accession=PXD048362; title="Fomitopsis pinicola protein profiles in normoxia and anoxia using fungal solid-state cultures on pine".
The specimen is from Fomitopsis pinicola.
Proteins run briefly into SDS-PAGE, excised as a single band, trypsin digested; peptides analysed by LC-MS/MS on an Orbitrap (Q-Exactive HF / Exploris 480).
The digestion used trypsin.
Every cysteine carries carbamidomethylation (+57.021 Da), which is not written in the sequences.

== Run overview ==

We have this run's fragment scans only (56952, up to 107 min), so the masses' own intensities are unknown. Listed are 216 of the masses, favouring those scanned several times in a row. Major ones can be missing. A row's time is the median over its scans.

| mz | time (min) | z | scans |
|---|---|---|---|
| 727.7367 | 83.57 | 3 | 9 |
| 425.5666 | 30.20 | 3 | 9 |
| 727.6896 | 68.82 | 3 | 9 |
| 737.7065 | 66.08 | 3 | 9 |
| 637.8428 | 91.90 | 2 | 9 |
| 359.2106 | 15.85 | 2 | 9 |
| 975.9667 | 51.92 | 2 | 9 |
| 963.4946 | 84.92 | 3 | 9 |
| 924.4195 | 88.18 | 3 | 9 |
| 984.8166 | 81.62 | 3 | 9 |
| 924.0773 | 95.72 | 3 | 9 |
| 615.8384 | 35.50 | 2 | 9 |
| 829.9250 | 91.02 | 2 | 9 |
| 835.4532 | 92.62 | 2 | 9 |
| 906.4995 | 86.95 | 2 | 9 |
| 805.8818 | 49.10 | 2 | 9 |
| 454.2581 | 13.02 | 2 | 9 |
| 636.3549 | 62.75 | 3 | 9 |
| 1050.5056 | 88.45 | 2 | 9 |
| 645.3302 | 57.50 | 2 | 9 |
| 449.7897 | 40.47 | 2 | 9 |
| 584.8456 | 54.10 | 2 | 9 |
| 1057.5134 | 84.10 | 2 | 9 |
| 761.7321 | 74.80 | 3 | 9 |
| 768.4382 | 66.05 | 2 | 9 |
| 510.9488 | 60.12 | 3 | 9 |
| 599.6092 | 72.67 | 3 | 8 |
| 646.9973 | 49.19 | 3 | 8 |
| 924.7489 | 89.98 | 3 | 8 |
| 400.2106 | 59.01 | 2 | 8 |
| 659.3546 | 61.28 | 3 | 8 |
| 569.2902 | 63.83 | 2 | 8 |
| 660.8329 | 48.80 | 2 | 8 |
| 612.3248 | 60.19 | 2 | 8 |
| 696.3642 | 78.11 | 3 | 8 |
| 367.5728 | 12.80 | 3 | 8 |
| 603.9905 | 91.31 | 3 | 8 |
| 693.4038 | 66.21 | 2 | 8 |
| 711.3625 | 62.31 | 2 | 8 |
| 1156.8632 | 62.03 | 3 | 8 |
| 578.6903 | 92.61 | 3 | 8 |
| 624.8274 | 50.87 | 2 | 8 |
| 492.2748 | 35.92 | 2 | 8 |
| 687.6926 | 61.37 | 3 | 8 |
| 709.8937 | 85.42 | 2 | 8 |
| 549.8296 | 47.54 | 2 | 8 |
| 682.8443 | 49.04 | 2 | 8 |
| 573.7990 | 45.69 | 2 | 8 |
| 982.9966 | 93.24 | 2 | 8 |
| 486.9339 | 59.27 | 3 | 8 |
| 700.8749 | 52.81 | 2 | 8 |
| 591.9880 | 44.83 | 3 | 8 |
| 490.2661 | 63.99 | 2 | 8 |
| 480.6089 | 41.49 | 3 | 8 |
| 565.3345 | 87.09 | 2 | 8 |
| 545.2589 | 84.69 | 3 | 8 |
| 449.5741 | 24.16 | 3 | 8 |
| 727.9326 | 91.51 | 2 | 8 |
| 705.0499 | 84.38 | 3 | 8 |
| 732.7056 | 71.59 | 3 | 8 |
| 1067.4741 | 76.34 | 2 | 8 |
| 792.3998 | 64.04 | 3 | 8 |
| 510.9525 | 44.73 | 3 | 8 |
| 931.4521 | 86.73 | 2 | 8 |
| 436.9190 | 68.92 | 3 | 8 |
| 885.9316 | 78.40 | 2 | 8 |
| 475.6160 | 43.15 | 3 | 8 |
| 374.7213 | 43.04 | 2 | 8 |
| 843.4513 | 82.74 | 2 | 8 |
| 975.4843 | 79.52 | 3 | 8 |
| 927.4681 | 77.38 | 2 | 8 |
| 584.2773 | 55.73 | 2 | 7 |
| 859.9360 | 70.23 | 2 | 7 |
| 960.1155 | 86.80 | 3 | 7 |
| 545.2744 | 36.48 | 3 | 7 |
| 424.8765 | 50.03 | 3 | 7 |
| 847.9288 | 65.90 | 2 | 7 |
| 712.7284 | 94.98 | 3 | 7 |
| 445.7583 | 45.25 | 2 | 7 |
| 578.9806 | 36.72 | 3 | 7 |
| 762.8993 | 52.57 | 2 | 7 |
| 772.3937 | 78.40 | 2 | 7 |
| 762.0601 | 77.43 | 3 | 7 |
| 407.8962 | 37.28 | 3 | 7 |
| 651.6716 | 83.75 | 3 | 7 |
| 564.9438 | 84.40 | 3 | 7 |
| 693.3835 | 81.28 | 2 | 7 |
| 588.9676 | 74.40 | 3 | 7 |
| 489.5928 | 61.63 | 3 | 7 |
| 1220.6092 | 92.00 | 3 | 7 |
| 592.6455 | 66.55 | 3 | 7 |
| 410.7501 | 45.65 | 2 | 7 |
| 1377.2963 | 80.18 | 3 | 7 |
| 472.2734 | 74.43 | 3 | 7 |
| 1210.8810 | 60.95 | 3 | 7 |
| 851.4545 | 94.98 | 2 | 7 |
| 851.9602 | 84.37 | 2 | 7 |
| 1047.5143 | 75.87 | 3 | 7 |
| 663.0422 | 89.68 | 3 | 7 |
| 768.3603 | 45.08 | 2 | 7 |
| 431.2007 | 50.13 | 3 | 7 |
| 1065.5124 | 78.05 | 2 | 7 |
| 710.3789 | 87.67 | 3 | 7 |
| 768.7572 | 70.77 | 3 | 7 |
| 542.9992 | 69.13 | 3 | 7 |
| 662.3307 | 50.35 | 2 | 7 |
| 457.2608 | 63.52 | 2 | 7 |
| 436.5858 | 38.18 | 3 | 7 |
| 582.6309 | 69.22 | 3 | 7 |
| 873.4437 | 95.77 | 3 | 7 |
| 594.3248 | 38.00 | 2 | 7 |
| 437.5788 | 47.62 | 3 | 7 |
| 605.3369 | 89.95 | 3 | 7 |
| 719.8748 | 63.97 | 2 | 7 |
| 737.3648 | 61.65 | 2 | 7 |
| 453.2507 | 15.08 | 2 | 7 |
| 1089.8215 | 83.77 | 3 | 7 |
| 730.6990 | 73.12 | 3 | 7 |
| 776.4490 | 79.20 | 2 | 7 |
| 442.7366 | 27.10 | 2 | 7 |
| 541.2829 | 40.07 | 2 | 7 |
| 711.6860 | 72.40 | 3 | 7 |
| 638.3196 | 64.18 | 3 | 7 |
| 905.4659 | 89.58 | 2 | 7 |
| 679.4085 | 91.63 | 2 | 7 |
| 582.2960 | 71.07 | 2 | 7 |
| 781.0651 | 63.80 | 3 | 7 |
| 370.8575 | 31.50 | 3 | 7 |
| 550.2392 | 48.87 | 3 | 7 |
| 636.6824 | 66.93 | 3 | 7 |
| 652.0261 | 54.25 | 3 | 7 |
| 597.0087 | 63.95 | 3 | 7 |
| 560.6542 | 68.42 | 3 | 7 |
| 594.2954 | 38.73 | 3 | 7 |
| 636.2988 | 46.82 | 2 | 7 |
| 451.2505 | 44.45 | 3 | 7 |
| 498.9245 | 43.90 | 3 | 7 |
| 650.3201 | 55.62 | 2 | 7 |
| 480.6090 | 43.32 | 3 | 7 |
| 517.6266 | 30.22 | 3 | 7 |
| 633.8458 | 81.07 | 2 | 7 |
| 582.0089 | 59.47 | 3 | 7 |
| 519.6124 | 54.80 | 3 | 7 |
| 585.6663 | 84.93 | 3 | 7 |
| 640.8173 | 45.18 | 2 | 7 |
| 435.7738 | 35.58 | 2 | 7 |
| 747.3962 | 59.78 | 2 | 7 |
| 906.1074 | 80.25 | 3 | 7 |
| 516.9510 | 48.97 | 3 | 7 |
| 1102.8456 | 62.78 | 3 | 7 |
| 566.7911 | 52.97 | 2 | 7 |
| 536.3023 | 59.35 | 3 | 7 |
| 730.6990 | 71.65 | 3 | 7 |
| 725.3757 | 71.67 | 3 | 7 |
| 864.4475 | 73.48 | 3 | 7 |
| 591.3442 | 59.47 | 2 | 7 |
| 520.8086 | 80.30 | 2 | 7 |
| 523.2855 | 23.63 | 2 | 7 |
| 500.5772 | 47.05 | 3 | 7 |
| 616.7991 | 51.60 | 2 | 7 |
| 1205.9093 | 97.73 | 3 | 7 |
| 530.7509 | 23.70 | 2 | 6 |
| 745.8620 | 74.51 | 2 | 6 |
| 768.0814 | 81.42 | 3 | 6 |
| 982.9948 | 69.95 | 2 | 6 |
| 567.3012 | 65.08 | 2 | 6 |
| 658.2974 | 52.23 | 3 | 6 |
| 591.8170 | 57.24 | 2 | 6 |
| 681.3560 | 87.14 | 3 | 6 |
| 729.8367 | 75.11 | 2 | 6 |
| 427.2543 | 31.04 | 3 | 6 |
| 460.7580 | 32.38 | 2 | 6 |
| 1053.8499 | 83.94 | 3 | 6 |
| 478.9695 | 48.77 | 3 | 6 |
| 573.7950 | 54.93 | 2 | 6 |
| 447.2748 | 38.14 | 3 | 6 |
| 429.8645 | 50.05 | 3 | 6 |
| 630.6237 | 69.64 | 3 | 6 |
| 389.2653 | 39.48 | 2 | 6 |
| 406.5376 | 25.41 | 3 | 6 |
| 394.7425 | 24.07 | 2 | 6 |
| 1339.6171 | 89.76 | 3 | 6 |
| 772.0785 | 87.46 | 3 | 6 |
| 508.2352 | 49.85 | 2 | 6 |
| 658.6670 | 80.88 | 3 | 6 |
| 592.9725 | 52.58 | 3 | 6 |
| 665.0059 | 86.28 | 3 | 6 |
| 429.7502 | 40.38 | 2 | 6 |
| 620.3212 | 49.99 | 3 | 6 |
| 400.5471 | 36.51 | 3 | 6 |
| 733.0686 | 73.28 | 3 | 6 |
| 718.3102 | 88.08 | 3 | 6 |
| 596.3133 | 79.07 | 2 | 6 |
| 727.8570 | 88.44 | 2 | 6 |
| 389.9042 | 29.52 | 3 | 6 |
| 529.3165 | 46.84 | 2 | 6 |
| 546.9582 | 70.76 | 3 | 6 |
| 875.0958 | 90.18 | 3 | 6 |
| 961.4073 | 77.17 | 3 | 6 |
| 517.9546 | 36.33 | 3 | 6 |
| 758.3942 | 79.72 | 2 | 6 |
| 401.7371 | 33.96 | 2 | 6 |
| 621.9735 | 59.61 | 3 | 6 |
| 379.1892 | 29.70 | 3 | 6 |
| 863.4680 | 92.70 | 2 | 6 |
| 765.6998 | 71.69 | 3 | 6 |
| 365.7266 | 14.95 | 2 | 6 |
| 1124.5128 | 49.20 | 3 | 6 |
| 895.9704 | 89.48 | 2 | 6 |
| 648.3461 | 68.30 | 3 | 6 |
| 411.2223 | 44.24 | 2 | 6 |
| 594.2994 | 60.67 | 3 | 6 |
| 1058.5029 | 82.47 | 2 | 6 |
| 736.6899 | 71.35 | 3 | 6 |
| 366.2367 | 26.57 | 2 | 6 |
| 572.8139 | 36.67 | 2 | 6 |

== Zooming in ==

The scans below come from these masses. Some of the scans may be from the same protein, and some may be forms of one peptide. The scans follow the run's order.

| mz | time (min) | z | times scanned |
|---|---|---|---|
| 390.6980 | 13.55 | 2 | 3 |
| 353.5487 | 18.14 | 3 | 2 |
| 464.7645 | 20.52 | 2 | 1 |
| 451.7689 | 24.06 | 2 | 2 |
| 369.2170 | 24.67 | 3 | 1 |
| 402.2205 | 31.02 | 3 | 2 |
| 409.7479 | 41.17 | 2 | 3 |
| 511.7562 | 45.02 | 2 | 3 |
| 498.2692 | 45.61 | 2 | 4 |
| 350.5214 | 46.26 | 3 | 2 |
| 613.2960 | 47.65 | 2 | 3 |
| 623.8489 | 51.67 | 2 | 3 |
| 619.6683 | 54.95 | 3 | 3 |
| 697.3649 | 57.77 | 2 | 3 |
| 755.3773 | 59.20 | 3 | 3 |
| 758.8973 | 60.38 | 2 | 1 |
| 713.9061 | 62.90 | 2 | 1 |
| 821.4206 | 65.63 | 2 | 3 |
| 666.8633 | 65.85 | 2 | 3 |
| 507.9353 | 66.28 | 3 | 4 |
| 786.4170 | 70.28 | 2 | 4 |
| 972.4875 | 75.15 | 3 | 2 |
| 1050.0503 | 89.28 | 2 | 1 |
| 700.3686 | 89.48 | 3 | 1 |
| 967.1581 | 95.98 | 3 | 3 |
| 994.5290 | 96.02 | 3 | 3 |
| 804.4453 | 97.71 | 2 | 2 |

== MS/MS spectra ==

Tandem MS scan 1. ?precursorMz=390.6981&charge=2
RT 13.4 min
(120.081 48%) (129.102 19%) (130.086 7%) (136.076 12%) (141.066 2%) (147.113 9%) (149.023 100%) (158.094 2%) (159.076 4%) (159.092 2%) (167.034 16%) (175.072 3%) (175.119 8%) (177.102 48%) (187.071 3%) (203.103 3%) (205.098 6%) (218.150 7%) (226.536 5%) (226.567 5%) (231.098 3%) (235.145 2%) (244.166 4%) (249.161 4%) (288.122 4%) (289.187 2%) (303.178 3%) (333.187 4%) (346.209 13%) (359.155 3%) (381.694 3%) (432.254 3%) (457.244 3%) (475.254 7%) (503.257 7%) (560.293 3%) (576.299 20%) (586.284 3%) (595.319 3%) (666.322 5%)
Match: GFTEGAAK
Assignment confidence: 99%
Peaks accounted for:
(120.081 48%) [immonium F] (129.102 19%) [y(1)-H2O] (130.086 7%) [y(1)-NH3] (136.076 12%) [unknown] (141.066 2%) [unknown] (147.113 9%) [y(1)] (149.023 100%) [unknown] (158.094 2%) [unknown] (159.076 4%) [EG-CO internal] (159.092 2%) [unknown] (167.034 16%) [unknown] (175.072 3%) [unknown] (175.119 8%) [unknown] (177.102 48%) [a(2)] (187.071 3%) [EG internal] (203.103 3%) [TE-CO internal] (205.098 6%) [b(2)] (218.150 7%) [y(2)] (226.536 5%) [unknown] (226.567 5%) [unknown] (231.098 3%) [TE internal] (235.145 2%) [unknown] (244.166 4%) [unknown] (249.161 4%) [unknown] (288.122 4%) [TEG internal] (289.187 2%) [y(3)] (303.178 3%) [unknown] (333.187 4%) [unknown] (346.209 13%) [y(4)] (359.155 3%) [TEGA internal] (381.694 3%) [precursor-H2O^2] (432.254 3%) [unknown] (457.244 3%) [y(5)-H2O] (475.254 7%) [y(5)] (503.257 7%) [unknown] (560.293 3%) [unknown] (576.299 20%) [y(6)] (586.284 3%) [unknown] (595.319 3%) [unknown] (666.322 5%) [unknown]

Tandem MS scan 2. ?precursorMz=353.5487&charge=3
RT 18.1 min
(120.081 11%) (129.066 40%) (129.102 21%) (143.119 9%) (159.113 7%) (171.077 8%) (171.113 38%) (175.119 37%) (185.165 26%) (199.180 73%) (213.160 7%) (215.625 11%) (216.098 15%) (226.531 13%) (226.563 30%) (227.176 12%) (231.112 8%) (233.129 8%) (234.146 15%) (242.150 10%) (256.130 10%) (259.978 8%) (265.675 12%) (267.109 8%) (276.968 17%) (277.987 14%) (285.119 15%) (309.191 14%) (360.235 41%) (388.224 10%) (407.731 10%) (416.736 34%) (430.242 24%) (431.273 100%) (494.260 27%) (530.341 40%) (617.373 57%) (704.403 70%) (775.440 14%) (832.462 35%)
Match: ILGASSVAGKR
Assignment confidence: 98%
Peaks accounted for:
(120.081 11%) [unknown] (129.066 40%) [GA internal] (129.102 21%) [unknown] (143.119 9%) [LG-CO internal] (159.113 7%) [unknown] (171.077 8%) [unknown] (171.113 38%) [LG internal] (175.119 37%) [y(1)] (185.165 26%) [unknown] (199.180 73%) [a(2)] (213.160 7%) [unknown] (215.625 11%) [unknown] (216.098 15%) [GAS internal] (226.531 13%) [unknown] (226.563 30%) [unknown] (227.176 12%) [b(2)] (231.112 8%) [unknown] (233.129 8%) [unknown] (234.146 15%) [unknown] (242.150 10%) [LGA internal] (256.130 10%) [unknown] (259.978 8%) [unknown] (265.675 12%) [y(5)^2] (267.109 8%) [unknown] (276.968 17%) [unknown] (277.987 14%) [unknown] (285.119 15%) [unknown] (309.191 14%) [y(6)^2] (360.235 41%) [y(3)] (388.224 10%) [y(8)^2] (407.731 10%) [y(9)-H2O^2] (416.736 34%) [y(9)^2] (430.242 24%) [unknown] (431.273 100%) [y(4)] (494.260 27%) [unknown] (530.341 40%) [y(5)] (617.373 57%) [y(6)] (704.403 70%) [y(7)] (775.440 14%) [y(8)] (832.462 35%) [y(9)]

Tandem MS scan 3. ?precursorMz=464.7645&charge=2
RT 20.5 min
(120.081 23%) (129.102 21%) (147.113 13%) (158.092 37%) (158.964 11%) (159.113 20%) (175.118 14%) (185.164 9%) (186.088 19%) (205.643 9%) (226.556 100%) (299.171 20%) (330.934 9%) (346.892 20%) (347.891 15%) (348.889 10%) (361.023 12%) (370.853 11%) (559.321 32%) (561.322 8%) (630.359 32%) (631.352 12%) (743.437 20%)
Match: NALAPSTVR
Assignment confidence: 99%
Peaks accounted for:
(120.081 23%) [unknown] (129.102 21%) [unknown] (147.113 13%) [unknown] (158.092 37%) [a(2)] (158.964 11%) [unknown] (159.113 20%) [unknown] (175.118 14%) [y(1)] (185.164 9%) [unknown] (186.088 19%) [b(2)] (205.643 9%) [unknown] (226.556 100%) [unknown] (299.171 20%) [b(3)] (330.934 9%) [unknown] (346.892 20%) [unknown] (347.891 15%) [unknown] (348.889 10%) [unknown] (361.023 12%) [unknown] (370.853 11%) [unknown] (559.321 32%) [y(5)] (561.322 8%) [unknown] (630.359 32%) [y(6)] (631.352 12%) [unknown] (743.437 20%) [y(7)]

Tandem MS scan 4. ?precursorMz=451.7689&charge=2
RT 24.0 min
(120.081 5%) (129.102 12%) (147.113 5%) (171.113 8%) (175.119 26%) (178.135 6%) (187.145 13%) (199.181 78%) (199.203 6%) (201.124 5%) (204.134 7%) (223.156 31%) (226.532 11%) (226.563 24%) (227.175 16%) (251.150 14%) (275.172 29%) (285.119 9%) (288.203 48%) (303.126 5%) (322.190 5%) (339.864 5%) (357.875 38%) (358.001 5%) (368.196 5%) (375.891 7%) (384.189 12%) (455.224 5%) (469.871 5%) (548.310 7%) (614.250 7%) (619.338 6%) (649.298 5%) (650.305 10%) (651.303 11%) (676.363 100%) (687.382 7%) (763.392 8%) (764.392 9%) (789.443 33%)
Against scan 2, this peptide measures about 156.10 Da lighter. Recurring here: scan 2's b(2). Shifted by that mass: scan 2's y(3) to 204.134 (y(2) here), y(4) to 275.172 (y(3) here), y(7) to 548.310 (y(6) here), y(8) to 619.338 (y(7) here), y(9) to 676.363 (y(8) here).
Match: ILGASSVAGK
Assignment confidence: 90%
Other candidates: IIGASSVAGK, 5%
Peaks accounted for (best match):
(120.081 5%) [unknown] (129.102 12%) [y(1)-H2O] (147.113 5%) [y(1)] (171.113 8%) [LG internal] (175.119 26%) [unknown] (178.135 6%) [unknown] (187.145 13%) [unknown] (199.181 78%) [a(2)] (199.203 6%) [unknown] (201.124 5%) [unknown] (204.134 7%) [y(2)] (223.156 31%) [unknown] (226.532 11%) [unknown] (226.563 24%) [unknown] (227.175 16%) [b(2)] (251.150 14%) [unknown] (275.172 29%) [y(3)] (285.119 9%) [unknown] (288.203 48%) [unknown] (303.126 5%) [unknown] (322.190 5%) [unknown] (339.864 5%) [unknown] (357.875 38%) [unknown] (358.001 5%) [unknown] (368.196 5%) [unknown] (375.891 7%) [unknown] (384.189 12%) [unknown] (455.224 5%) [unknown] (469.871 5%) [unknown] (548.310 7%) [y(6)] (614.250 7%) [unknown] (619.338 6%) [y(7)] (649.298 5%) [unknown] (650.305 10%) [unknown] (651.303 11%) [unknown] (676.363 100%) [y(8)] (687.382 7%) [unknown] (763.392 8%) [unknown] (764.392 9%) [unknown] (789.443 33%) [y(9)]

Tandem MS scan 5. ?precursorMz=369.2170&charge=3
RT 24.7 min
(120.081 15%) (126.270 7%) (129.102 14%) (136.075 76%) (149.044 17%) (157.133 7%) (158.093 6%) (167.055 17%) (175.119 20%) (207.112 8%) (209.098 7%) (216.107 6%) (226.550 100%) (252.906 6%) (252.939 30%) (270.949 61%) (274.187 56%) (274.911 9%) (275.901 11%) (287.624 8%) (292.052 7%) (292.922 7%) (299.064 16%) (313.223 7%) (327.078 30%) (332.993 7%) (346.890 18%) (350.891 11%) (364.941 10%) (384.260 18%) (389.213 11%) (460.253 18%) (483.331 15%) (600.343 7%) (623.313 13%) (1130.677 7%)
Match: KAIAVYADVR
Assignment confidence: 99%
Peaks accounted for:
(120.081 15%) [unknown] (126.270 7%) [unknown] (129.102 14%) [unknown] (136.075 76%) [immonium Y] (149.044 17%) [unknown] (157.133 7%) [unknown] (158.093 6%) [y(1)-NH3] (167.055 17%) [unknown] (175.119 20%) [y(1)] (207.112 8%) [unknown] (209.098 7%) [unknown] (216.107 6%) [unknown] (226.550 100%) [unknown] (252.906 6%) [unknown] (252.939 30%) [unknown] (270.949 61%) [unknown] (274.187 56%) [y(2)] (274.911 9%) [unknown] (275.901 11%) [unknown] (287.624 8%) [unknown] (292.052 7%) [unknown] (292.922 7%) [unknown] (299.064 16%) [unknown] (313.223 7%) [b(3)] (327.078 30%) [unknown] (332.993 7%) [unknown] (346.890 18%) [unknown] (350.891 11%) [unknown] (364.941 10%) [unknown] (384.260 18%) [b(4)] (389.213 11%) [y(3)] (460.253 18%) [y(4)] (483.331 15%) [b(5)] (600.343 7%) [unknown] (623.313 13%) [y(5)] (1130.677 7%) [unknown]

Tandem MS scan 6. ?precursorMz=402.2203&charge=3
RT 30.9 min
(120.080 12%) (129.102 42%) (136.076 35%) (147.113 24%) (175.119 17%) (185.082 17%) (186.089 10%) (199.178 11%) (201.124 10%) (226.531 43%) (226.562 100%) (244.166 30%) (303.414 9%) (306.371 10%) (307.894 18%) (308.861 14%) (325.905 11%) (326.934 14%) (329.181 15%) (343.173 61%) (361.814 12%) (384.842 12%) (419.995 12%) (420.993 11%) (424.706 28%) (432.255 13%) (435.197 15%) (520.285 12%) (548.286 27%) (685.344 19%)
Match: RDYLHYIPK
Assignment confidence: 99%
Peaks accounted for:
(120.080 12%) [unknown] (129.102 42%) [y(1)-H2O] (136.076 35%) [immonium Y] (147.113 24%) [y(1)] (175.119 17%) [unknown] (185.082 17%) [unknown] (186.089 10%) [unknown] (199.178 11%) [unknown] (201.124 10%) [unknown] (226.531 43%) [unknown] (226.562 100%) [unknown] (244.166 30%) [y(2)] (303.414 9%) [unknown] (306.371 10%) [unknown] (307.894 18%) [unknown] (308.861 14%) [unknown] (325.905 11%) [unknown] (326.934 14%) [unknown] (329.181 15%) [unknown] (343.173 61%) [b(5)^2] (361.814 12%) [unknown] (384.842 12%) [unknown] (419.995 12%) [unknown] (420.993 11%) [unknown] (424.706 28%) [b(6)^2] (432.255 13%) [unknown] (435.197 15%) [b(3)] (520.285 12%) [a(4)] (548.286 27%) [b(4)] (685.344 19%) [b(5)]

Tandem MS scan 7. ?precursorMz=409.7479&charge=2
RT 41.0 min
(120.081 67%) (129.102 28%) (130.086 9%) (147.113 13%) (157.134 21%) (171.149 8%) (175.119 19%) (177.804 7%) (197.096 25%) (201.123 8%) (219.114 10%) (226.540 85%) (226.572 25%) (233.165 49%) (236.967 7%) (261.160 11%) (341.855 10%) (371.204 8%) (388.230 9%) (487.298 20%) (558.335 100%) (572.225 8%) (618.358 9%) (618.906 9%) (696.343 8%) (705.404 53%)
Match: IFAVNVR
Assignment confidence: 95%
Peaks accounted for:
(120.081 67%) [immonium F] (129.102 28%) [unknown] (130.086 9%) [unknown] (147.113 13%) [unknown] (157.134 21%) [unknown] (171.149 8%) [unknown] (175.119 19%) [y(1)] (177.804 7%) [unknown] (197.096 25%) [unknown] (201.123 8%) [unknown] (219.114 10%) [FA internal] (226.540 85%) [unknown] (226.572 25%) [unknown] (233.165 49%) [a(2)] (236.967 7%) [unknown] (261.160 11%) [b(2)] (341.855 10%) [unknown] (371.204 8%) [y(3)-NH3] (388.230 9%) [y(3)] (487.298 20%) [y(4)] (558.335 100%) [y(5)] (572.225 8%) [unknown] (618.358 9%) [unknown] (618.906 9%) [unknown] (696.343 8%) [unknown] (705.404 53%) [y(6)]

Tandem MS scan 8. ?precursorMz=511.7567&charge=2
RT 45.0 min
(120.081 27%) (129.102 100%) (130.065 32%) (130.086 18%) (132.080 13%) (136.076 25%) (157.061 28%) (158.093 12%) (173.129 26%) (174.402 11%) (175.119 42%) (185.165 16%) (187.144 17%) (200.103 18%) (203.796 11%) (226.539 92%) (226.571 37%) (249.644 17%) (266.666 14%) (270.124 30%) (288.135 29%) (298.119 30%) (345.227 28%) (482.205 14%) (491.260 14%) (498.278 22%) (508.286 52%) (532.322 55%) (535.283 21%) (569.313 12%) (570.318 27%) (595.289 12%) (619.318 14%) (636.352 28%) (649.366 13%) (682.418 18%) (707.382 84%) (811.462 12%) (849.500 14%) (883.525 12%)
Match: EWAQYGIR
Assignment confidence: 99%
Peaks accounted for:
(120.081 27%) [unknown] (129.102 100%) [unknown] (130.065 32%) [unknown] (130.086 18%) [unknown] (132.080 13%) [unknown] (136.076 25%) [immonium Y] (157.061 28%) [unknown] (158.093 12%) [y(1)-NH3] (173.129 26%) [unknown] (174.402 11%) [unknown] (175.119 42%) [y(1)] (185.165 16%) [unknown] (187.144 17%) [unknown] (200.103 18%) [unknown] (203.796 11%) [unknown] (226.539 92%) [unknown] (226.571 37%) [unknown] (249.644 17%) [unknown] (266.666 14%) [unknown] (270.124 30%) [unknown] (288.135 29%) [a(2)] (298.119 30%) [b(2)-H2O] (345.227 28%) [y(3)] (482.205 14%) [unknown] (491.260 14%) [y(4)-NH3] (498.278 22%) [unknown] (508.286 52%) [y(4)] (532.322 55%) [unknown] (535.283 21%) [unknown] (569.313 12%) [unknown] (570.318 27%) [unknown] (595.289 12%) [unknown] (619.318 14%) [y(5)-NH3] (636.352 28%) [y(5)] (649.366 13%) [unknown] (682.418 18%) [unknown] (707.382 84%) [y(6)] (811.462 12%) [unknown] (849.500 14%) [unknown] (883.525 12%) [unknown]

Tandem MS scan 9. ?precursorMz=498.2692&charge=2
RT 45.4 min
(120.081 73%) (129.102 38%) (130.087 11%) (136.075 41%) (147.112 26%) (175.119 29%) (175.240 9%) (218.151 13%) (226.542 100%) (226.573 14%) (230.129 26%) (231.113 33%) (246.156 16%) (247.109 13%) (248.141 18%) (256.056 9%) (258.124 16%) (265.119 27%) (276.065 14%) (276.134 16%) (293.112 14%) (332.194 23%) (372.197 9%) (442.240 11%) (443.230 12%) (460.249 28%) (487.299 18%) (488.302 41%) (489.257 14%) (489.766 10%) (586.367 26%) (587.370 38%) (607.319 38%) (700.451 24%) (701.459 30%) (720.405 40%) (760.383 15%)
Match: QFLFQNAK
Assignment confidence: 99%
Peaks accounted for:
(120.081 73%) [immonium F] (129.102 38%) [y(1)-H2O] (130.087 11%) [y(1)-NH3] (136.075 41%) [unknown] (147.112 26%) [y(1)] (175.119 29%) [unknown] (175.240 9%) [unknown] (218.151 13%) [y(2)] (226.542 100%) [unknown] (226.573 14%) [unknown] (230.129 26%) [unknown] (231.113 33%) [unknown] (246.156 16%) [unknown] (247.109 13%) [unknown] (248.141 18%) [a(2)] (256.056 9%) [unknown] (258.124 16%) [b(2)-H2O] (265.119 27%) [unknown] (276.065 14%) [unknown] (276.134 16%) [b(2)] (293.112 14%) [unknown] (332.194 23%) [y(3)] (372.197 9%) [b(3)-NH3] (442.240 11%) [y(4)-H2O] (443.230 12%) [y(4)-NH3] (460.249 28%) [y(4)] (487.299 18%) [unknown] (488.302 41%) [unknown] (489.257 14%) [precursor-H2O^2] (489.766 10%) [unknown] (586.367 26%) [unknown] (587.370 38%) [unknown] (607.319 38%) [y(5)] (700.451 24%) [unknown] (701.459 30%) [unknown] (720.405 40%) [y(6)] (760.383 15%) [b(6)-H2O]

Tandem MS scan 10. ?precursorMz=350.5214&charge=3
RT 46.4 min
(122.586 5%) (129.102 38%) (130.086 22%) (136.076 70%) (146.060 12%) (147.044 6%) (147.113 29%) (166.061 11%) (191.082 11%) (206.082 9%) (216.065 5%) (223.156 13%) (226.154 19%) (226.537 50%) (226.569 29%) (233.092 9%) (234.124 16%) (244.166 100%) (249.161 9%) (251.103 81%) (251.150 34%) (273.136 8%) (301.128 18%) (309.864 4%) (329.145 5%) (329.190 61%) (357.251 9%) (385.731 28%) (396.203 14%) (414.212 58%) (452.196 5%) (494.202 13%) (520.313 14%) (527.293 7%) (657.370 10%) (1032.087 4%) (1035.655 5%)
Match: DYLHYIPK with an M+1 precursor
Assignment confidence: 99%
Peaks accounted for:
(122.586 5%) [y(2)^2] (129.102 38%) [y(1)-H2O] (130.086 22%) [y(1)-NH3] (136.076 70%) [immonium Y] (146.060 12%) [unknown] (147.044 6%) [unknown] (147.113 29%) [y(1)] (166.061 11%) [unknown] (191.082 11%) [unknown] (206.082 9%) [unknown] (216.065 5%) [unknown] (223.156 13%) [LH-CO internal] (226.154 19%) [y(2)-H2O] (226.537 50%) [unknown] (226.569 29%) [unknown] (233.092 9%) [unknown] (234.124 16%) [unknown] (244.166 100%) [y(2)] (249.161 9%) [unknown] (251.103 81%) [a(2)] (251.150 34%) [LH internal] (273.136 8%) [HY-CO internal] (301.128 18%) [HY internal] (309.864 4%) [unknown] (329.145 5%) [unknown] (329.190 61%) [y(5)^2] (357.251 9%) [y(3)] (385.731 28%) [y(6)^2] (396.203 14%) [unknown] (414.212 58%) [YLH internal] (452.196 5%) [unknown] (494.202 13%) [unknown] (520.313 14%) [y(4)] (527.293 7%) [unknown] (657.370 10%) [y(5)] (1032.087 4%) [unknown] (1035.655 5%) [unknown]

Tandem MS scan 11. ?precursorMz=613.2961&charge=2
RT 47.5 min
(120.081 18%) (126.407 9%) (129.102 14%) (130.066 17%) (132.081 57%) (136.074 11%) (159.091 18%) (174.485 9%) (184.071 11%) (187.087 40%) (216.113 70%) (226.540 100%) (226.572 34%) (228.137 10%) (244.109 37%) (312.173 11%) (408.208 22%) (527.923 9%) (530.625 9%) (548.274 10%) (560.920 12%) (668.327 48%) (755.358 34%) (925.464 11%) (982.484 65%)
Match: GWGGLSPYSSSK
Assignment confidence: 90%
Peaks accounted for:
(120.081 18%) [unknown] (126.407 9%) [unknown] (129.102 14%) [y(1)-H2O] (130.066 17%) [unknown] (132.081 57%) [unknown] (136.074 11%) [immonium Y] (159.091 18%) [immonium W] (174.485 9%) [unknown] (184.071 11%) [unknown] (187.087 40%) [unknown] (216.113 70%) [a(2)] (226.540 100%) [unknown] (226.572 34%) [unknown] (228.137 10%) [GGL internal] (244.109 37%) [b(2)] (312.173 11%) [unknown] (408.208 22%) [y(4)] (527.923 9%) [unknown] (530.625 9%) [unknown] (548.274 10%) [unknown] (560.920 12%) [unknown] (668.327 48%) [y(6)] (755.358 34%) [y(7)] (925.464 11%) [y(9)] (982.484 65%) [y(10)]

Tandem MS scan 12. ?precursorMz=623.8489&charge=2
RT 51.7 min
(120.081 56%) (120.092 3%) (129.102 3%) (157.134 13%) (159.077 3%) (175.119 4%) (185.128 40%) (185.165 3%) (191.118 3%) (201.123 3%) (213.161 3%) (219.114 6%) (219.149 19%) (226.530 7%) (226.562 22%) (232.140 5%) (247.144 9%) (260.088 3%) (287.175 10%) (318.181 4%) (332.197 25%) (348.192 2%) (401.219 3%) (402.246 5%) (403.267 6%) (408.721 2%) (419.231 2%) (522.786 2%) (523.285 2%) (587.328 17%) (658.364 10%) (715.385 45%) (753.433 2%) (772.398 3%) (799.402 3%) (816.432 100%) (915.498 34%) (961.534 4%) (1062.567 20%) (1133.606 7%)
Match: IAFVTGAGQGIGR
Assignment confidence: 99%
Peaks accounted for:
(120.081 56%) [immonium F] (120.092 3%) [unknown] (129.102 3%) [unknown] (157.134 13%) [a(2)] (159.077 3%) [TG internal] (175.119 4%) [y(1)] (185.128 40%) [b(2)] (185.165 3%) [unknown] (191.118 3%) [AF-CO internal] (201.123 3%) [VT internal] (213.161 3%) [unknown] (219.114 6%) [AF internal] (219.149 19%) [FV-CO internal] (226.530 7%) [unknown] (226.562 22%) [unknown] (232.140 5%) [y(2)] (247.144 9%) [FV internal] (260.088 3%) [unknown] (287.175 10%) [unknown] (318.181 4%) [AFV internal] (332.197 25%) [b(3)] (348.192 2%) [FVT internal] (401.219 3%) [unknown] (402.246 5%) [y(4)] (403.267 6%) [unknown] (408.721 2%) [y(9)^2] (419.231 2%) [AFVT internal] (522.786 2%) [y(11)-H2O^2] (523.285 2%) [y(11)-H2O^2+i] (587.328 17%) [y(6)] (658.364 10%) [y(7)] (715.385 45%) [y(8)] (753.433 2%) [unknown] (772.398 3%) [unknown] (799.402 3%) [y(9)-NH3] (816.432 100%) [y(9)] (915.498 34%) [y(10)] (961.534 4%) [unknown] (1062.567 20%) [y(11)] (1133.606 7%) [y(12)]

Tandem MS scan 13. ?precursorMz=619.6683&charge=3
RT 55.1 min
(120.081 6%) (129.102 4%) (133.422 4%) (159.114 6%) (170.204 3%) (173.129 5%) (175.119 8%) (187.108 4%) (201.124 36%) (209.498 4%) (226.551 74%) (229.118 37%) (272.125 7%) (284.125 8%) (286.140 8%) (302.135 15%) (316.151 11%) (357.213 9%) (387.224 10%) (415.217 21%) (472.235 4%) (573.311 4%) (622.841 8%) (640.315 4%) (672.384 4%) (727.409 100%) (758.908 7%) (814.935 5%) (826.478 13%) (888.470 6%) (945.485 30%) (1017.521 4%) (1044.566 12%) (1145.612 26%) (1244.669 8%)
Match: VELGDVVTVGQCRPLSK
Assignment confidence: 90%
Peaks accounted for:
(120.081 6%) [unknown] (129.102 4%) [y(1)-H2O] (133.422 4%) [unknown] (159.114 6%) [unknown] (170.204 3%) [unknown] (173.129 5%) [unknown] (175.119 8%) [unknown] (187.108 4%) [unknown] (201.124 36%) [a(2)] (209.498 4%) [unknown] (226.551 74%) [unknown] (229.118 37%) [b(2)] (272.125 7%) [GDV internal] (284.125 8%) [unknown] (286.140 8%) [LGD internal] (302.135 15%) [unknown] (316.151 11%) [unknown] (357.213 9%) [VTVG internal] (387.224 10%) [unknown] (415.217 21%) [DVVT internal] (472.235 4%) [unknown] (573.311 4%) [y(10)^2] (622.841 8%) [y(11)^2] (640.315 4%) [unknown] (672.384 4%) [y(12)^2] (727.409 100%) [unknown] (758.908 7%) [unknown] (814.935 5%) [y(15)^2] (826.478 13%) [unknown] (888.470 6%) [y(7)] (945.485 30%) [y(8)] (1017.521 4%) [unknown] (1044.566 12%) [y(9)] (1145.612 26%) [y(10)] (1244.669 8%) [y(11)]

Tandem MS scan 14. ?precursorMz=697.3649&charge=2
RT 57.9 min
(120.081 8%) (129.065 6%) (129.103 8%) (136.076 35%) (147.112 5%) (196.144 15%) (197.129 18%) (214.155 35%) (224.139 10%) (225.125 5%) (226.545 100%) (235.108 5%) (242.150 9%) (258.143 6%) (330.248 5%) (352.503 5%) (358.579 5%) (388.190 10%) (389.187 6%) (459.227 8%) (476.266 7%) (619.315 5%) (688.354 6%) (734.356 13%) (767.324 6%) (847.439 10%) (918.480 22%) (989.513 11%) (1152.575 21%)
Match: QIYAAIEETVEK
Assignment confidence: 99%
Peaks accounted for:
(120.081 8%) [unknown] (129.065 6%) [unknown] (129.103 8%) [y(1)-H2O] (136.076 35%) [immonium Y] (147.112 5%) [y(1)] (196.144 15%) [unknown] (197.129 18%) [unknown] (214.155 35%) [a(2)] (224.139 10%) [b(2)-H2O] (225.125 5%) [b(2)-NH3] (226.545 100%) [unknown] (235.108 5%) [YA internal] (242.150 9%) [b(2)] (258.143 6%) [y(2)-H2O] (330.248 5%) [unknown] (352.503 5%) [unknown] (358.579 5%) [unknown] (388.190 10%) [b(3)-NH3] (389.187 6%) [unknown] (459.227 8%) [b(4)-NH3] (476.266 7%) [y(4)] (619.315 5%) [unknown] (688.354 6%) [precursor-H2O^2] (734.356 13%) [y(6)] (767.324 6%) [unknown] (847.439 10%) [y(7)] (918.480 22%) [y(8)] (989.513 11%) [y(9)] (1152.575 21%) [y(10)]

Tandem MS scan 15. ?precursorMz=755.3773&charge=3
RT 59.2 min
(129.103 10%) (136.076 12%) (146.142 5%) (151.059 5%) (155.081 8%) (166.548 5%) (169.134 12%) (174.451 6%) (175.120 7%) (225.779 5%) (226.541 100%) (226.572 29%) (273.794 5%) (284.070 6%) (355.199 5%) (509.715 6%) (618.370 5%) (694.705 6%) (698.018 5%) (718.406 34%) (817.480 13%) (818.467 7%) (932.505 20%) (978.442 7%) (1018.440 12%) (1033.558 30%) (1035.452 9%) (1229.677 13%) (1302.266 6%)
Match: KTDNYNNQGPVTDVTSELIR
Assignment confidence: 90%
Peaks accounted for:
(129.103 10%) [unknown] (136.076 12%) [immonium Y] (146.142 5%) [unknown] (151.059 5%) [unknown] (155.081 8%) [GP internal] (166.548 5%) [unknown] (169.134 12%) [unknown] (174.451 6%) [unknown] (175.120 7%) [y(1)] (225.779 5%) [unknown] (226.541 100%) [unknown] (226.572 29%) [unknown] (273.794 5%) [unknown] (284.070 6%) [unknown] (355.199 5%) [GPVT internal] (509.715 6%) [b(9)-NH3^2] (618.370 5%) [unknown] (694.705 6%) [unknown] (698.018 5%) [unknown] (718.406 34%) [y(6)] (817.480 13%) [y(7)] (818.467 7%) [unknown] (932.505 20%) [y(8)] (978.442 7%) [b(8)] (1018.440 12%) [b(9)-NH3] (1033.558 30%) [y(9)] (1035.452 9%) [b(9)] (1229.677 13%) [y(11)] (1302.266 6%) [unknown]

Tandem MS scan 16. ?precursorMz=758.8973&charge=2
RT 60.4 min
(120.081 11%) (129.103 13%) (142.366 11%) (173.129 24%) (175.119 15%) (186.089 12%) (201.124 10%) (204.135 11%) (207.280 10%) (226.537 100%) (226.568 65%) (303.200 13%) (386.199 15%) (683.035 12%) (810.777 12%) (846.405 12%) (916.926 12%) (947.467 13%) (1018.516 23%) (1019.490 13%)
Match: SINALATGEDELVGK
Assignment confidence: 99%
Peaks accounted for:
(120.081 11%) [unknown] (129.103 13%) [y(1)-H2O] (142.366 11%) [unknown] (173.129 24%) [a(2)] (175.119 15%) [unknown] (186.089 12%) [unknown] (201.124 10%) [b(2)] (204.135 11%) [y(2)] (207.280 10%) [unknown] (226.537 100%) [unknown] (226.568 65%) [unknown] (303.200 13%) [y(3)] (386.199 15%) [b(4)] (683.035 12%) [unknown] (810.777 12%) [unknown] (846.405 12%) [y(8)] (916.926 12%) [unknown] (947.467 13%) [y(9)] (1018.516 23%) [y(10)] (1019.490 13%) [unknown]

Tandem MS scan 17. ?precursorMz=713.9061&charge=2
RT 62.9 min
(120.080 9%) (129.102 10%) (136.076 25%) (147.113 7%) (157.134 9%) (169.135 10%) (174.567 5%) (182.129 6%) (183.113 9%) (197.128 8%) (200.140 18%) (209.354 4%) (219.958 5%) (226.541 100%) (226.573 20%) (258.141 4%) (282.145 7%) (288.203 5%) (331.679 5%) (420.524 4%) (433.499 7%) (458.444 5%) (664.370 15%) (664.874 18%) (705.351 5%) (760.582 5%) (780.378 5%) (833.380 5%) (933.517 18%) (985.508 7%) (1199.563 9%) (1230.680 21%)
Match: VPPSLPSGQYLIR
Assignment confidence: 90%
Peaks accounted for:
(120.080 9%) [unknown] (129.102 10%) [unknown] (136.076 25%) [immonium Y] (147.113 7%) [unknown] (157.134 9%) [unknown] (169.135 10%) [a(2)] (174.567 5%) [unknown] (182.129 6%) [unknown] (183.113 9%) [unknown] (197.128 8%) [b(2)] (200.140 18%) [unknown] (209.354 4%) [unknown] (219.958 5%) [unknown] (226.541 100%) [unknown] (226.573 20%) [unknown] (258.141 4%) [unknown] (282.145 7%) [PPS internal] (288.203 5%) [y(2)] (331.679 5%) [unknown] (420.524 4%) [unknown] (433.499 7%) [unknown] (458.444 5%) [unknown] (664.370 15%) [y(12)^2] (664.874 18%) [y(12)^2+i] (705.351 5%) [unknown] (760.582 5%) [unknown] (780.378 5%) [unknown] (833.380 5%) [unknown] (933.517 18%) [y(8)] (985.508 7%) [unknown] (1199.563 9%) [unknown] (1230.680 21%) [y(11)]

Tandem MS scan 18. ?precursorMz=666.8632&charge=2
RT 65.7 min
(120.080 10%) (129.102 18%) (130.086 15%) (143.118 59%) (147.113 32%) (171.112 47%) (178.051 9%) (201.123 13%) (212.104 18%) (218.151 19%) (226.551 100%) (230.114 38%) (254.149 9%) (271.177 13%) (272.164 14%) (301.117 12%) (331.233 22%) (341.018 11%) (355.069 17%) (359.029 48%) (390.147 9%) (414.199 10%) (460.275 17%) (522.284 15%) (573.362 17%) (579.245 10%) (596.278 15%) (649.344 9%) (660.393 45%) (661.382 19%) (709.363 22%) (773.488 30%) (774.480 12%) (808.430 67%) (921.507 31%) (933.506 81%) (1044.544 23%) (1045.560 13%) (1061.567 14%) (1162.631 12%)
Match: GLTQCLSLELAK
Assignment confidence: 85%
Other candidates: GLTQCLSIELAK, 15%
Peaks accounted for (best match):
(120.080 10%) [unknown] (129.102 18%) [y(1)-H2O] (130.086 15%) [y(1)-NH3] (143.118 59%) [a(2)] (147.113 32%) [y(1)] (171.112 47%) [b(2)] (178.051 9%) [unknown] (201.123 13%) [y(2)-NH3] (212.104 18%) [TQ-H2O internal] (218.151 19%) [y(2)] (226.551 100%) [unknown] (230.114 38%) [TQ internal] (254.149 9%) [b(3)-H2O] (271.177 13%) [unknown] (272.164 14%) [b(3)] (301.117 12%) [unknown] (331.233 22%) [y(3)] (341.018 11%) [unknown] (355.069 17%) [unknown] (359.029 48%) [unknown] (390.147 9%) [TQC internal] (414.199 10%) [unknown] (460.275 17%) [y(4)] (522.284 15%) [y(9)-H2O^2] (573.362 17%) [y(5)] (579.245 10%) [unknown] (596.278 15%) [unknown] (649.344 9%) [unknown] (660.393 45%) [y(6)] (661.382 19%) [unknown] (709.363 22%) [unknown] (773.488 30%) [y(7)] (774.480 12%) [unknown] (808.430 67%) [unknown] (921.507 31%) [unknown] (933.506 81%) [y(8)] (1044.544 23%) [y(9)-NH3] (1045.560 13%) [unknown] (1061.567 14%) [y(9)] (1162.631 12%) [y(10)]
Probably co-isolated: GGADLIVLYNSGR (2+), giving 301.117 [b(4)], 414.199 [b(5)], 596.278 [y(5)], 709.363 [y(6)], 808.430 [y(7)]

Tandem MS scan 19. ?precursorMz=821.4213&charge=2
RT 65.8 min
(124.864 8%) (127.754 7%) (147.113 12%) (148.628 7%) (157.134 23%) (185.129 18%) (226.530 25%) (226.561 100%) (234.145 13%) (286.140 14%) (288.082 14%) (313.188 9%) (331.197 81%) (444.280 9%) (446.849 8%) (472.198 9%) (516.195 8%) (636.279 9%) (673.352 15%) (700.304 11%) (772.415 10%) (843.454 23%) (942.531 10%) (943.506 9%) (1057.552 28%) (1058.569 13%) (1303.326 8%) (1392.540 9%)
Match: LADDGLDVAVNDIPSK
Assignment confidence: 99%
Peaks accounted for:
(124.864 8%) [unknown] (127.754 7%) [unknown] (147.113 12%) [y(1)] (148.628 7%) [unknown] (157.134 23%) [a(2)] (185.129 18%) [b(2)] (226.530 25%) [unknown] (226.561 100%) [unknown] (234.145 13%) [y(2)] (286.140 14%) [DGL internal] (288.082 14%) [DDG internal] (313.188 9%) [y(3)-H2O] (331.197 81%) [y(3)] (444.280 9%) [y(4)] (446.849 8%) [unknown] (472.198 9%) [b(5)] (516.195 8%) [unknown] (636.279 9%) [unknown] (673.352 15%) [y(6)] (700.304 11%) [b(7)] (772.415 10%) [y(7)] (843.454 23%) [y(8)] (942.531 10%) [y(9)] (943.506 9%) [unknown] (1057.552 28%) [y(10)] (1058.569 13%) [unknown] (1303.326 8%) [unknown] (1392.540 9%) [unknown]

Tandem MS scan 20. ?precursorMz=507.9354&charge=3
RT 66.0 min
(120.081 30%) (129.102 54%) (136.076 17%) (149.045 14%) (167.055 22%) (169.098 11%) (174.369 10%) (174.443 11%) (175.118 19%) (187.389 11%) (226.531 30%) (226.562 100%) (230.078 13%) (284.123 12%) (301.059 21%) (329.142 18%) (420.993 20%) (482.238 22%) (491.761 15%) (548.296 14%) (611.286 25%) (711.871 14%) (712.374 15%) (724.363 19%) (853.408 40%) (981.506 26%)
Match: VNDVIKEIESYGR
Assignment confidence: 99%
Peaks accounted for:
(120.081 30%) [unknown] (129.102 54%) [unknown] (136.076 17%) [immonium Y] (149.045 14%) [unknown] (167.055 22%) [unknown] (169.098 11%) [unknown] (174.369 10%) [unknown] (174.443 11%) [unknown] (175.118 19%) [y(1)] (187.389 11%) [unknown] (226.531 30%) [unknown] (226.562 100%) [unknown] (230.078 13%) [unknown] (284.123 12%) [unknown] (301.059 21%) [unknown] (329.142 18%) [b(3)] (420.993 20%) [unknown] (482.238 22%) [y(4)] (491.761 15%) [unknown] (548.296 14%) [unknown] (611.286 25%) [y(5)] (711.871 14%) [y(12)^2] (712.374 15%) [y(12)^2+i] (724.363 19%) [y(6)] (853.408 40%) [y(7)] (981.506 26%) [y(8)]

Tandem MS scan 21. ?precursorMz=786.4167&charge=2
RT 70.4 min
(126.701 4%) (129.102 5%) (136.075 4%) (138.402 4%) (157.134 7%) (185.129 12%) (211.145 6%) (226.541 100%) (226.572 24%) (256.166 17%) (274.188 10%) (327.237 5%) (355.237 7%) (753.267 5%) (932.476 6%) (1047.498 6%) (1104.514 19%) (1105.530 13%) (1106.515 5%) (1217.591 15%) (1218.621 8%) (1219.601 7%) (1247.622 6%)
Match: AIAVLGDVSVEEDVR
Assignment confidence: 99%
Peaks accounted for:
(126.701 4%) [unknown] (129.102 5%) [unknown] (136.075 4%) [unknown] (138.402 4%) [unknown] (157.134 7%) [a(2)] (185.129 12%) [b(2)] (211.145 6%) [unknown] (226.541 100%) [unknown] (226.572 24%) [unknown] (256.166 17%) [b(3)] (274.188 10%) [y(2)] (327.237 5%) [a(4)] (355.237 7%) [b(4)] (753.267 5%) [unknown] (932.476 6%) [y(8)] (1047.498 6%) [y(9)] (1104.514 19%) [y(10)] (1105.530 13%) [unknown] (1106.515 5%) [unknown] (1217.591 15%) [y(11)] (1218.621 8%) [unknown] (1219.601 7%) [unknown] (1247.622 6%) [unknown]

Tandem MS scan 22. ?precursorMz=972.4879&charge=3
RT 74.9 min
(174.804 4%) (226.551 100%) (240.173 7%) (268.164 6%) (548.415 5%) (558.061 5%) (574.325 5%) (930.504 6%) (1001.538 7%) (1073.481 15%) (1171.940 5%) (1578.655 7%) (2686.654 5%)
Match: HNITVNCYAPGIVVTQM(ox)AQDLGAGLTR
Assignment confidence: 60%
Other candidates: other, 40%
Peaks accounted for:
(174.804 4%) [unknown] (226.551 100%) [unknown] (240.173 7%) [unknown] (268.164 6%) [unknown] (548.415 5%) [unknown] (558.061 5%) [unknown] (574.325 5%) [y(6)] (930.504 6%) [y(9)] (1001.538 7%) [y(10)] (1073.481 15%) [b(9)] (1171.940 5%) [unknown] (1578.655 7%) [unknown] (2686.654 5%) [unknown]

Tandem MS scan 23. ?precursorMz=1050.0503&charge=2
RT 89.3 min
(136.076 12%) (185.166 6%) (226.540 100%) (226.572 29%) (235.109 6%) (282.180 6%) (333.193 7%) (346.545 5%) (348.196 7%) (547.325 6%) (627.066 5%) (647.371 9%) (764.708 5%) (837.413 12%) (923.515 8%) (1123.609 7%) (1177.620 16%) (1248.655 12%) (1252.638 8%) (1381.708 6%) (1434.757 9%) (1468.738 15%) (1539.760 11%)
Match: LVSFLASEEAEYITGQTIK
Assignment confidence: 90%
Peaks accounted for:
(136.076 12%) [immonium Y] (185.166 6%) [a(2)] (226.540 100%) [unknown] (226.572 29%) [unknown] (235.109 6%) [unknown] (282.180 6%) [b(3)-H2O] (333.193 7%) [unknown] (346.545 5%) [unknown] (348.196 7%) [SFL internal] (547.325 6%) [unknown] (627.066 5%) [unknown] (647.371 9%) [y(6)] (764.708 5%) [unknown] (837.413 12%) [unknown] (923.515 8%) [y(8)] (1123.609 7%) [y(10)] (1177.620 16%) [unknown] (1248.655 12%) [unknown] (1252.638 8%) [y(11)] (1381.708 6%) [y(12)] (1434.757 9%) [unknown] (1468.738 15%) [y(13)] (1539.760 11%) [y(14)]

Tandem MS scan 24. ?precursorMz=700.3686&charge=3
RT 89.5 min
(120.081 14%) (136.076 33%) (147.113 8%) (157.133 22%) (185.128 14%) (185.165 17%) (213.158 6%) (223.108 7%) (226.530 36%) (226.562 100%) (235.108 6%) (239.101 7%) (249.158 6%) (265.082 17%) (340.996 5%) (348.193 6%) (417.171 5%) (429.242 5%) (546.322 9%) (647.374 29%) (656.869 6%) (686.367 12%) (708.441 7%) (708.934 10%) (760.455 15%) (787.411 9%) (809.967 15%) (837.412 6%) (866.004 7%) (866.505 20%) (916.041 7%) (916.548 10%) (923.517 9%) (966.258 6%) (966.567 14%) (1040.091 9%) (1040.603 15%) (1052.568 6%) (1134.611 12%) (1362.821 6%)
Match: LVSFLASEEAEYITGQTIK
Assignment confidence: 90%
Peaks accounted for:
(120.081 14%) [immonium F] (136.076 33%) [immonium Y] (147.113 8%) [y(1)] (157.133 22%) [unknown] (185.128 14%) [unknown] (185.165 17%) [a(2)] (213.158 6%) [b(2)] (223.108 7%) [unknown] (226.530 36%) [unknown] (226.562 100%) [unknown] (235.108 6%) [unknown] (239.101 7%) [unknown] (249.158 6%) [unknown] (265.082 17%) [unknown] (340.996 5%) [unknown] (348.193 6%) [SFL internal] (417.171 5%) [unknown] (429.242 5%) [b(4)-H2O] (546.322 9%) [y(5)] (647.374 29%) [y(6)] (656.869 6%) [unknown] (686.367 12%) [unknown] (708.441 7%) [unknown] (708.934 10%) [unknown] (760.455 15%) [y(7)] (787.411 9%) [unknown] (809.967 15%) [unknown] (837.412 6%) [unknown] (866.004 7%) [unknown] (866.505 20%) [unknown] (916.041 7%) [unknown] (916.548 10%) [unknown] (923.517 9%) [y(8)] (966.258 6%) [unknown] (966.567 14%) [unknown] (1040.091 9%) [unknown] (1040.603 15%) [unknown] (1052.568 6%) [y(9)] (1134.611 12%) [unknown] (1362.821 6%) [unknown]

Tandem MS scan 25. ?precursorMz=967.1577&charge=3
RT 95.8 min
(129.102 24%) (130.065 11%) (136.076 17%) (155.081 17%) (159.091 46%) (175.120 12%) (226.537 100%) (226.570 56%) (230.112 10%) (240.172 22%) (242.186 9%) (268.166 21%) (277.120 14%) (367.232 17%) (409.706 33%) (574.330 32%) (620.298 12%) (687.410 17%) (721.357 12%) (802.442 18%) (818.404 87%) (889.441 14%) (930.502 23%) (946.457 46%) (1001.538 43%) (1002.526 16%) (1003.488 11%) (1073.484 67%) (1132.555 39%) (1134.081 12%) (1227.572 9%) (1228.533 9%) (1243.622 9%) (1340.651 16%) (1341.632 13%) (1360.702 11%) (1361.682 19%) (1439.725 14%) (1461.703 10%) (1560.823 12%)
Match: HNITVNCYAPGIVVTQMAQDLGAGLTR
Assignment confidence: 90%
Peaks accounted for:
(129.102 24%) [unknown] (130.065 11%) [unknown] (136.076 17%) [immonium Y] (155.081 17%) [unknown] (159.091 46%) [unknown] (175.120 12%) [y(1)] (226.537 100%) [unknown] (226.570 56%) [unknown] (230.112 10%) [unknown] (240.172 22%) [unknown] (242.186 9%) [unknown] (268.166 21%) [PGI internal] (277.120 14%) [unknown] (367.232 17%) [PGIV internal] (409.706 33%) [unknown] (574.330 32%) [y(6)] (620.298 12%) [unknown] (687.410 17%) [y(7)] (721.357 12%) [unknown] (802.442 18%) [y(8)] (818.404 87%) [unknown] (889.441 14%) [unknown] (930.502 23%) [y(9)] (946.457 46%) [unknown] (1001.538 43%) [y(10)] (1002.526 16%) [unknown] (1003.488 11%) [unknown] (1073.484 67%) [b(9)] (1132.555 39%) [y(11)] (1134.081 12%) [unknown] (1227.572 9%) [b(11)] (1228.533 9%) [unknown] (1243.622 9%) [y(12)-NH3] (1340.651 16%) [b(12)] (1341.632 13%) [unknown] (1360.702 11%) [unknown] (1361.682 19%) [y(13)] (1439.725 14%) [b(13)] (1461.703 10%) [unknown] (1560.823 12%) [unknown]

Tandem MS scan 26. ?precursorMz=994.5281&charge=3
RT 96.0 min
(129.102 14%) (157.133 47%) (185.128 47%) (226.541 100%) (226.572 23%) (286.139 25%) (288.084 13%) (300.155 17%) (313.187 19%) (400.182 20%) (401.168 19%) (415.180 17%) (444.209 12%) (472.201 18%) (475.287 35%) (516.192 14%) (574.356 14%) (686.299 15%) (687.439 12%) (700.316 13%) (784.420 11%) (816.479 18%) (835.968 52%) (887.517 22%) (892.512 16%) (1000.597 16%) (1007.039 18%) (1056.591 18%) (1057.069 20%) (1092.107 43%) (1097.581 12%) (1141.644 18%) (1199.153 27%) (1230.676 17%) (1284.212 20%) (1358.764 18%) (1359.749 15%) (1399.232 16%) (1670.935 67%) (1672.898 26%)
Compared with scan 19, the neutral mass is about 1339.73 Da heavier. The peaks in common include that scan's b(2), b(5) and b(7). Shifted by that mass: that scan's y(3) to 1670.935 (y(15) here).
Match: LADDGLDVAVNDIPSKQTELAELVSQIK
Assignment confidence: 99%
Peaks accounted for:
(129.102 14%) [y(1)-H2O] (157.133 47%) [a(2)] (185.128 47%) [b(2)] (226.541 100%) [unknown] (226.572 23%) [unknown] (286.139 25%) [DGL internal] (288.084 13%) [DDG internal] (300.155 17%) [b(3)] (313.187 19%) [PSK internal] (400.182 20%) [AVND internal] (401.168 19%) [DDGL internal] (415.180 17%) [b(4)] (444.209 12%) [a(5)] (472.201 18%) [b(5)] (475.287 35%) [y(4)] (516.192 14%) [unknown] (574.356 14%) [y(5)] (686.299 15%) [unknown] (687.439 12%) [y(6)] (700.316 13%) [b(7)] (784.420 11%) [unknown] (816.479 18%) [y(7)] (835.968 52%) [y(15)^2] (887.517 22%) [y(8)] (892.512 16%) [y(16)^2] (1000.597 16%) [y(9)] (1007.039 18%) [y(18)^2] (1056.591 18%) [y(19)^2] (1057.069 20%) [unknown] (1092.107 43%) [y(20)^2] (1097.581 12%) [unknown] (1141.644 18%) [y(21)^2] (1199.153 27%) [y(22)^2] (1230.676 17%) [y(11)] (1284.212 20%) [y(24)^2] (1358.764 18%) [y(12)] (1359.749 15%) [unknown] (1399.232 16%) [y(26)^2] (1670.935 67%) [y(15)] (1672.898 26%) [unknown]

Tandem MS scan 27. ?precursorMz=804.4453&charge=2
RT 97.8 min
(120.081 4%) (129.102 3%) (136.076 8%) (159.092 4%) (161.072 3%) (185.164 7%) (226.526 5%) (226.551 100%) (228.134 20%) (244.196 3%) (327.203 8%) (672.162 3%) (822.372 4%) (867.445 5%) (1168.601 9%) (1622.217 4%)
Match: LNVLGLMNTYIASAK
Assignment confidence: 90%
Peaks accounted for:
(120.081 4%) [unknown] (129.102 3%) [y(1)-H2O] (136.076 8%) [immonium Y] (159.092 4%) [unknown] (161.072 3%) [unknown] (185.164 7%) [unknown] (226.526 5%) [unknown] (226.551 100%) [unknown] (228.134 20%) [b(2)] (244.196 3%) [unknown] (327.203 8%) [b(3)] (672.162 3%) [unknown] (822.372 4%) [unknown] (867.445 5%) [y(8)] (1168.601 9%) [y(11)] (1622.217 4%) [unknown]

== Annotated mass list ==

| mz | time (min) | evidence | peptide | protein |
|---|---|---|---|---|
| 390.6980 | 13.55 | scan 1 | GFTEGAAK | NAD-binding protein (S8FWU7) |
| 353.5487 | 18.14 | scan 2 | ILGASSVAGKR | NAD-binding protein (S8FAK1) |
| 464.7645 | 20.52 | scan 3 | NALAPSTVR | Protein MON2 homolog (S8DQ94) |
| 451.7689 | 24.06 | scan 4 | ILGASSVAGK | NAD-binding protein (S8FAK1) |
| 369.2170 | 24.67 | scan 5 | KAIAVYADVR | NAD-binding protein (S8FWU7) |
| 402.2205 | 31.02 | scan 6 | RDYLHYIPK | Small ribosomal subunit protein uS17 N-terminal domain-containing protein (S8EJF2) |
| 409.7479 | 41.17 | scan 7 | IFAVNVR | NAD-binding protein (S8FAK1) |
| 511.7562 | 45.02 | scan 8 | EWAQYGIR | NAD-binding protein (S8FWU7) |
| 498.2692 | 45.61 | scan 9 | QFLFQNAK | Small ribosomal subunit protein uS17 N-terminal domain-containing protein (S8EJF2) |
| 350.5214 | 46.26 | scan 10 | DYLHYIPK with an M+1 precursor | Small ribosomal subunit protein uS17 N-terminal domain-containing protein (S8EJF2) |
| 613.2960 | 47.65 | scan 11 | GWGGLSPYSSSK | NAD-binding protein (S8FAK1) |
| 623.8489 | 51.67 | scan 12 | IAFVTGAGQGIGR | NAD-binding protein (S8FWU7) |
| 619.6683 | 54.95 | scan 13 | VELGDVVTVGQCRPLSK | Small ribosomal subunit protein uS17 N-terminal domain-containing protein (S8EJF2) |
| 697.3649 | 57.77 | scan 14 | QIYAAIEETVEK | NAD-binding protein (S8FWU7) |
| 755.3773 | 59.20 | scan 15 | KTDNYNNQGPVTDVTSELIR | lytic cellulose monooxygenase (C4-dehydrogenating) (S8F7D2) |
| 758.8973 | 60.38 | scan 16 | SINALATGEDELVGK | Protein MON2 homolog (S8DQ94) |
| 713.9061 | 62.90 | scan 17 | VPPSLPSGQYLIR | lytic cellulose monooxygenase (C4-dehydrogenating) (S8F7D2) |
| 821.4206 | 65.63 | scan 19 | LADDGLDVAVNDIPSK | NAD-binding protein (S8FAK1) |
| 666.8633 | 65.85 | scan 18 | GLTQCLSLELAK | NAD-binding protein (S8FAK1) |
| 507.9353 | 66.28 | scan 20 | VNDVIKEIESYGR | NAD-binding protein (S8FWU7) |
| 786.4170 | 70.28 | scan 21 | AIAVLGDVSVEEDVR | NAD-binding protein (S8FAK1) |
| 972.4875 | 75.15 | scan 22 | HNITVNCYAPGIVVTQM(ox)AQDLGAGLTR (uncertain) | NAD-binding protein (S8FAK1), if the peptide is right |
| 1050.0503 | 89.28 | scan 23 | LVSFLASEEAEYITGQTIK | NAD-binding protein (S8FWU7) |
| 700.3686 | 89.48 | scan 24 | LVSFLASEEAEYITGQTIK | NAD-binding protein (S8FWU7) |
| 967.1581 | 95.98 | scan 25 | HNITVNCYAPGIVVTQMAQDLGAGLTR | NAD-binding protein (S8FAK1) |
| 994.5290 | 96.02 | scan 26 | LADDGLDVAVNDIPSKQTELAELVSQIK | NAD-binding protein (S8FAK1) |
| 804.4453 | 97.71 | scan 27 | LNVLGLMNTYIASAK | NAD-binding protein (S8FWU7) |

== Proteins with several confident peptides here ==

- Scans 1, 5, 8, 12, 14, 20, 23, 24 and 27: 8 peptides of NAD-binding protein (FOMPIDRAFT_158592, S8FWU7, Fomitopsis schrenkii). These scans cover residues 15-27, 52-74, 78-89, 123-137, 175-190 and 245-263 of its 270 residues.
- Scans 2, 4, 7, 11, 18, 19, 21, 25 and 26: 9 peptides of NAD-binding protein (FOMPIDRAFT_120251, S8FAK1, Fomitopsis schrenkii). These scans cover residues 25-52, 58-72, 111-117, 139-161 and 166-204 of its 248 residues. Scan 22 may belong here too.
- Scans 3 and 16: 2 peptides of Protein MON2 homolog (FOMPIDRAFT_63021, S8DQ94, Fomitopsis schrenkii). These scans cover residues 810-818 and 1167-1181 of its 1747 residues.
- Scans 6, 9, 10 and 13: 4 peptides of Small ribosomal subunit protein uS17 N-terminal domain-containing protein (FOMPIDRAFT_1021997, S8EJF2, Fomitopsis schrenkii). These scans cover residues 13-20, 88-96 and 117-133 of its 155 residues.
- Scans 15 and 17: 2 peptides of lytic cellulose monooxygenase (C4-dehydrogenating) (FOMPIDRAFT_43160, S8F7D2, Fomitopsis schrenkii). These scans cover residues 40-59 and 147-159 of its 234 residues.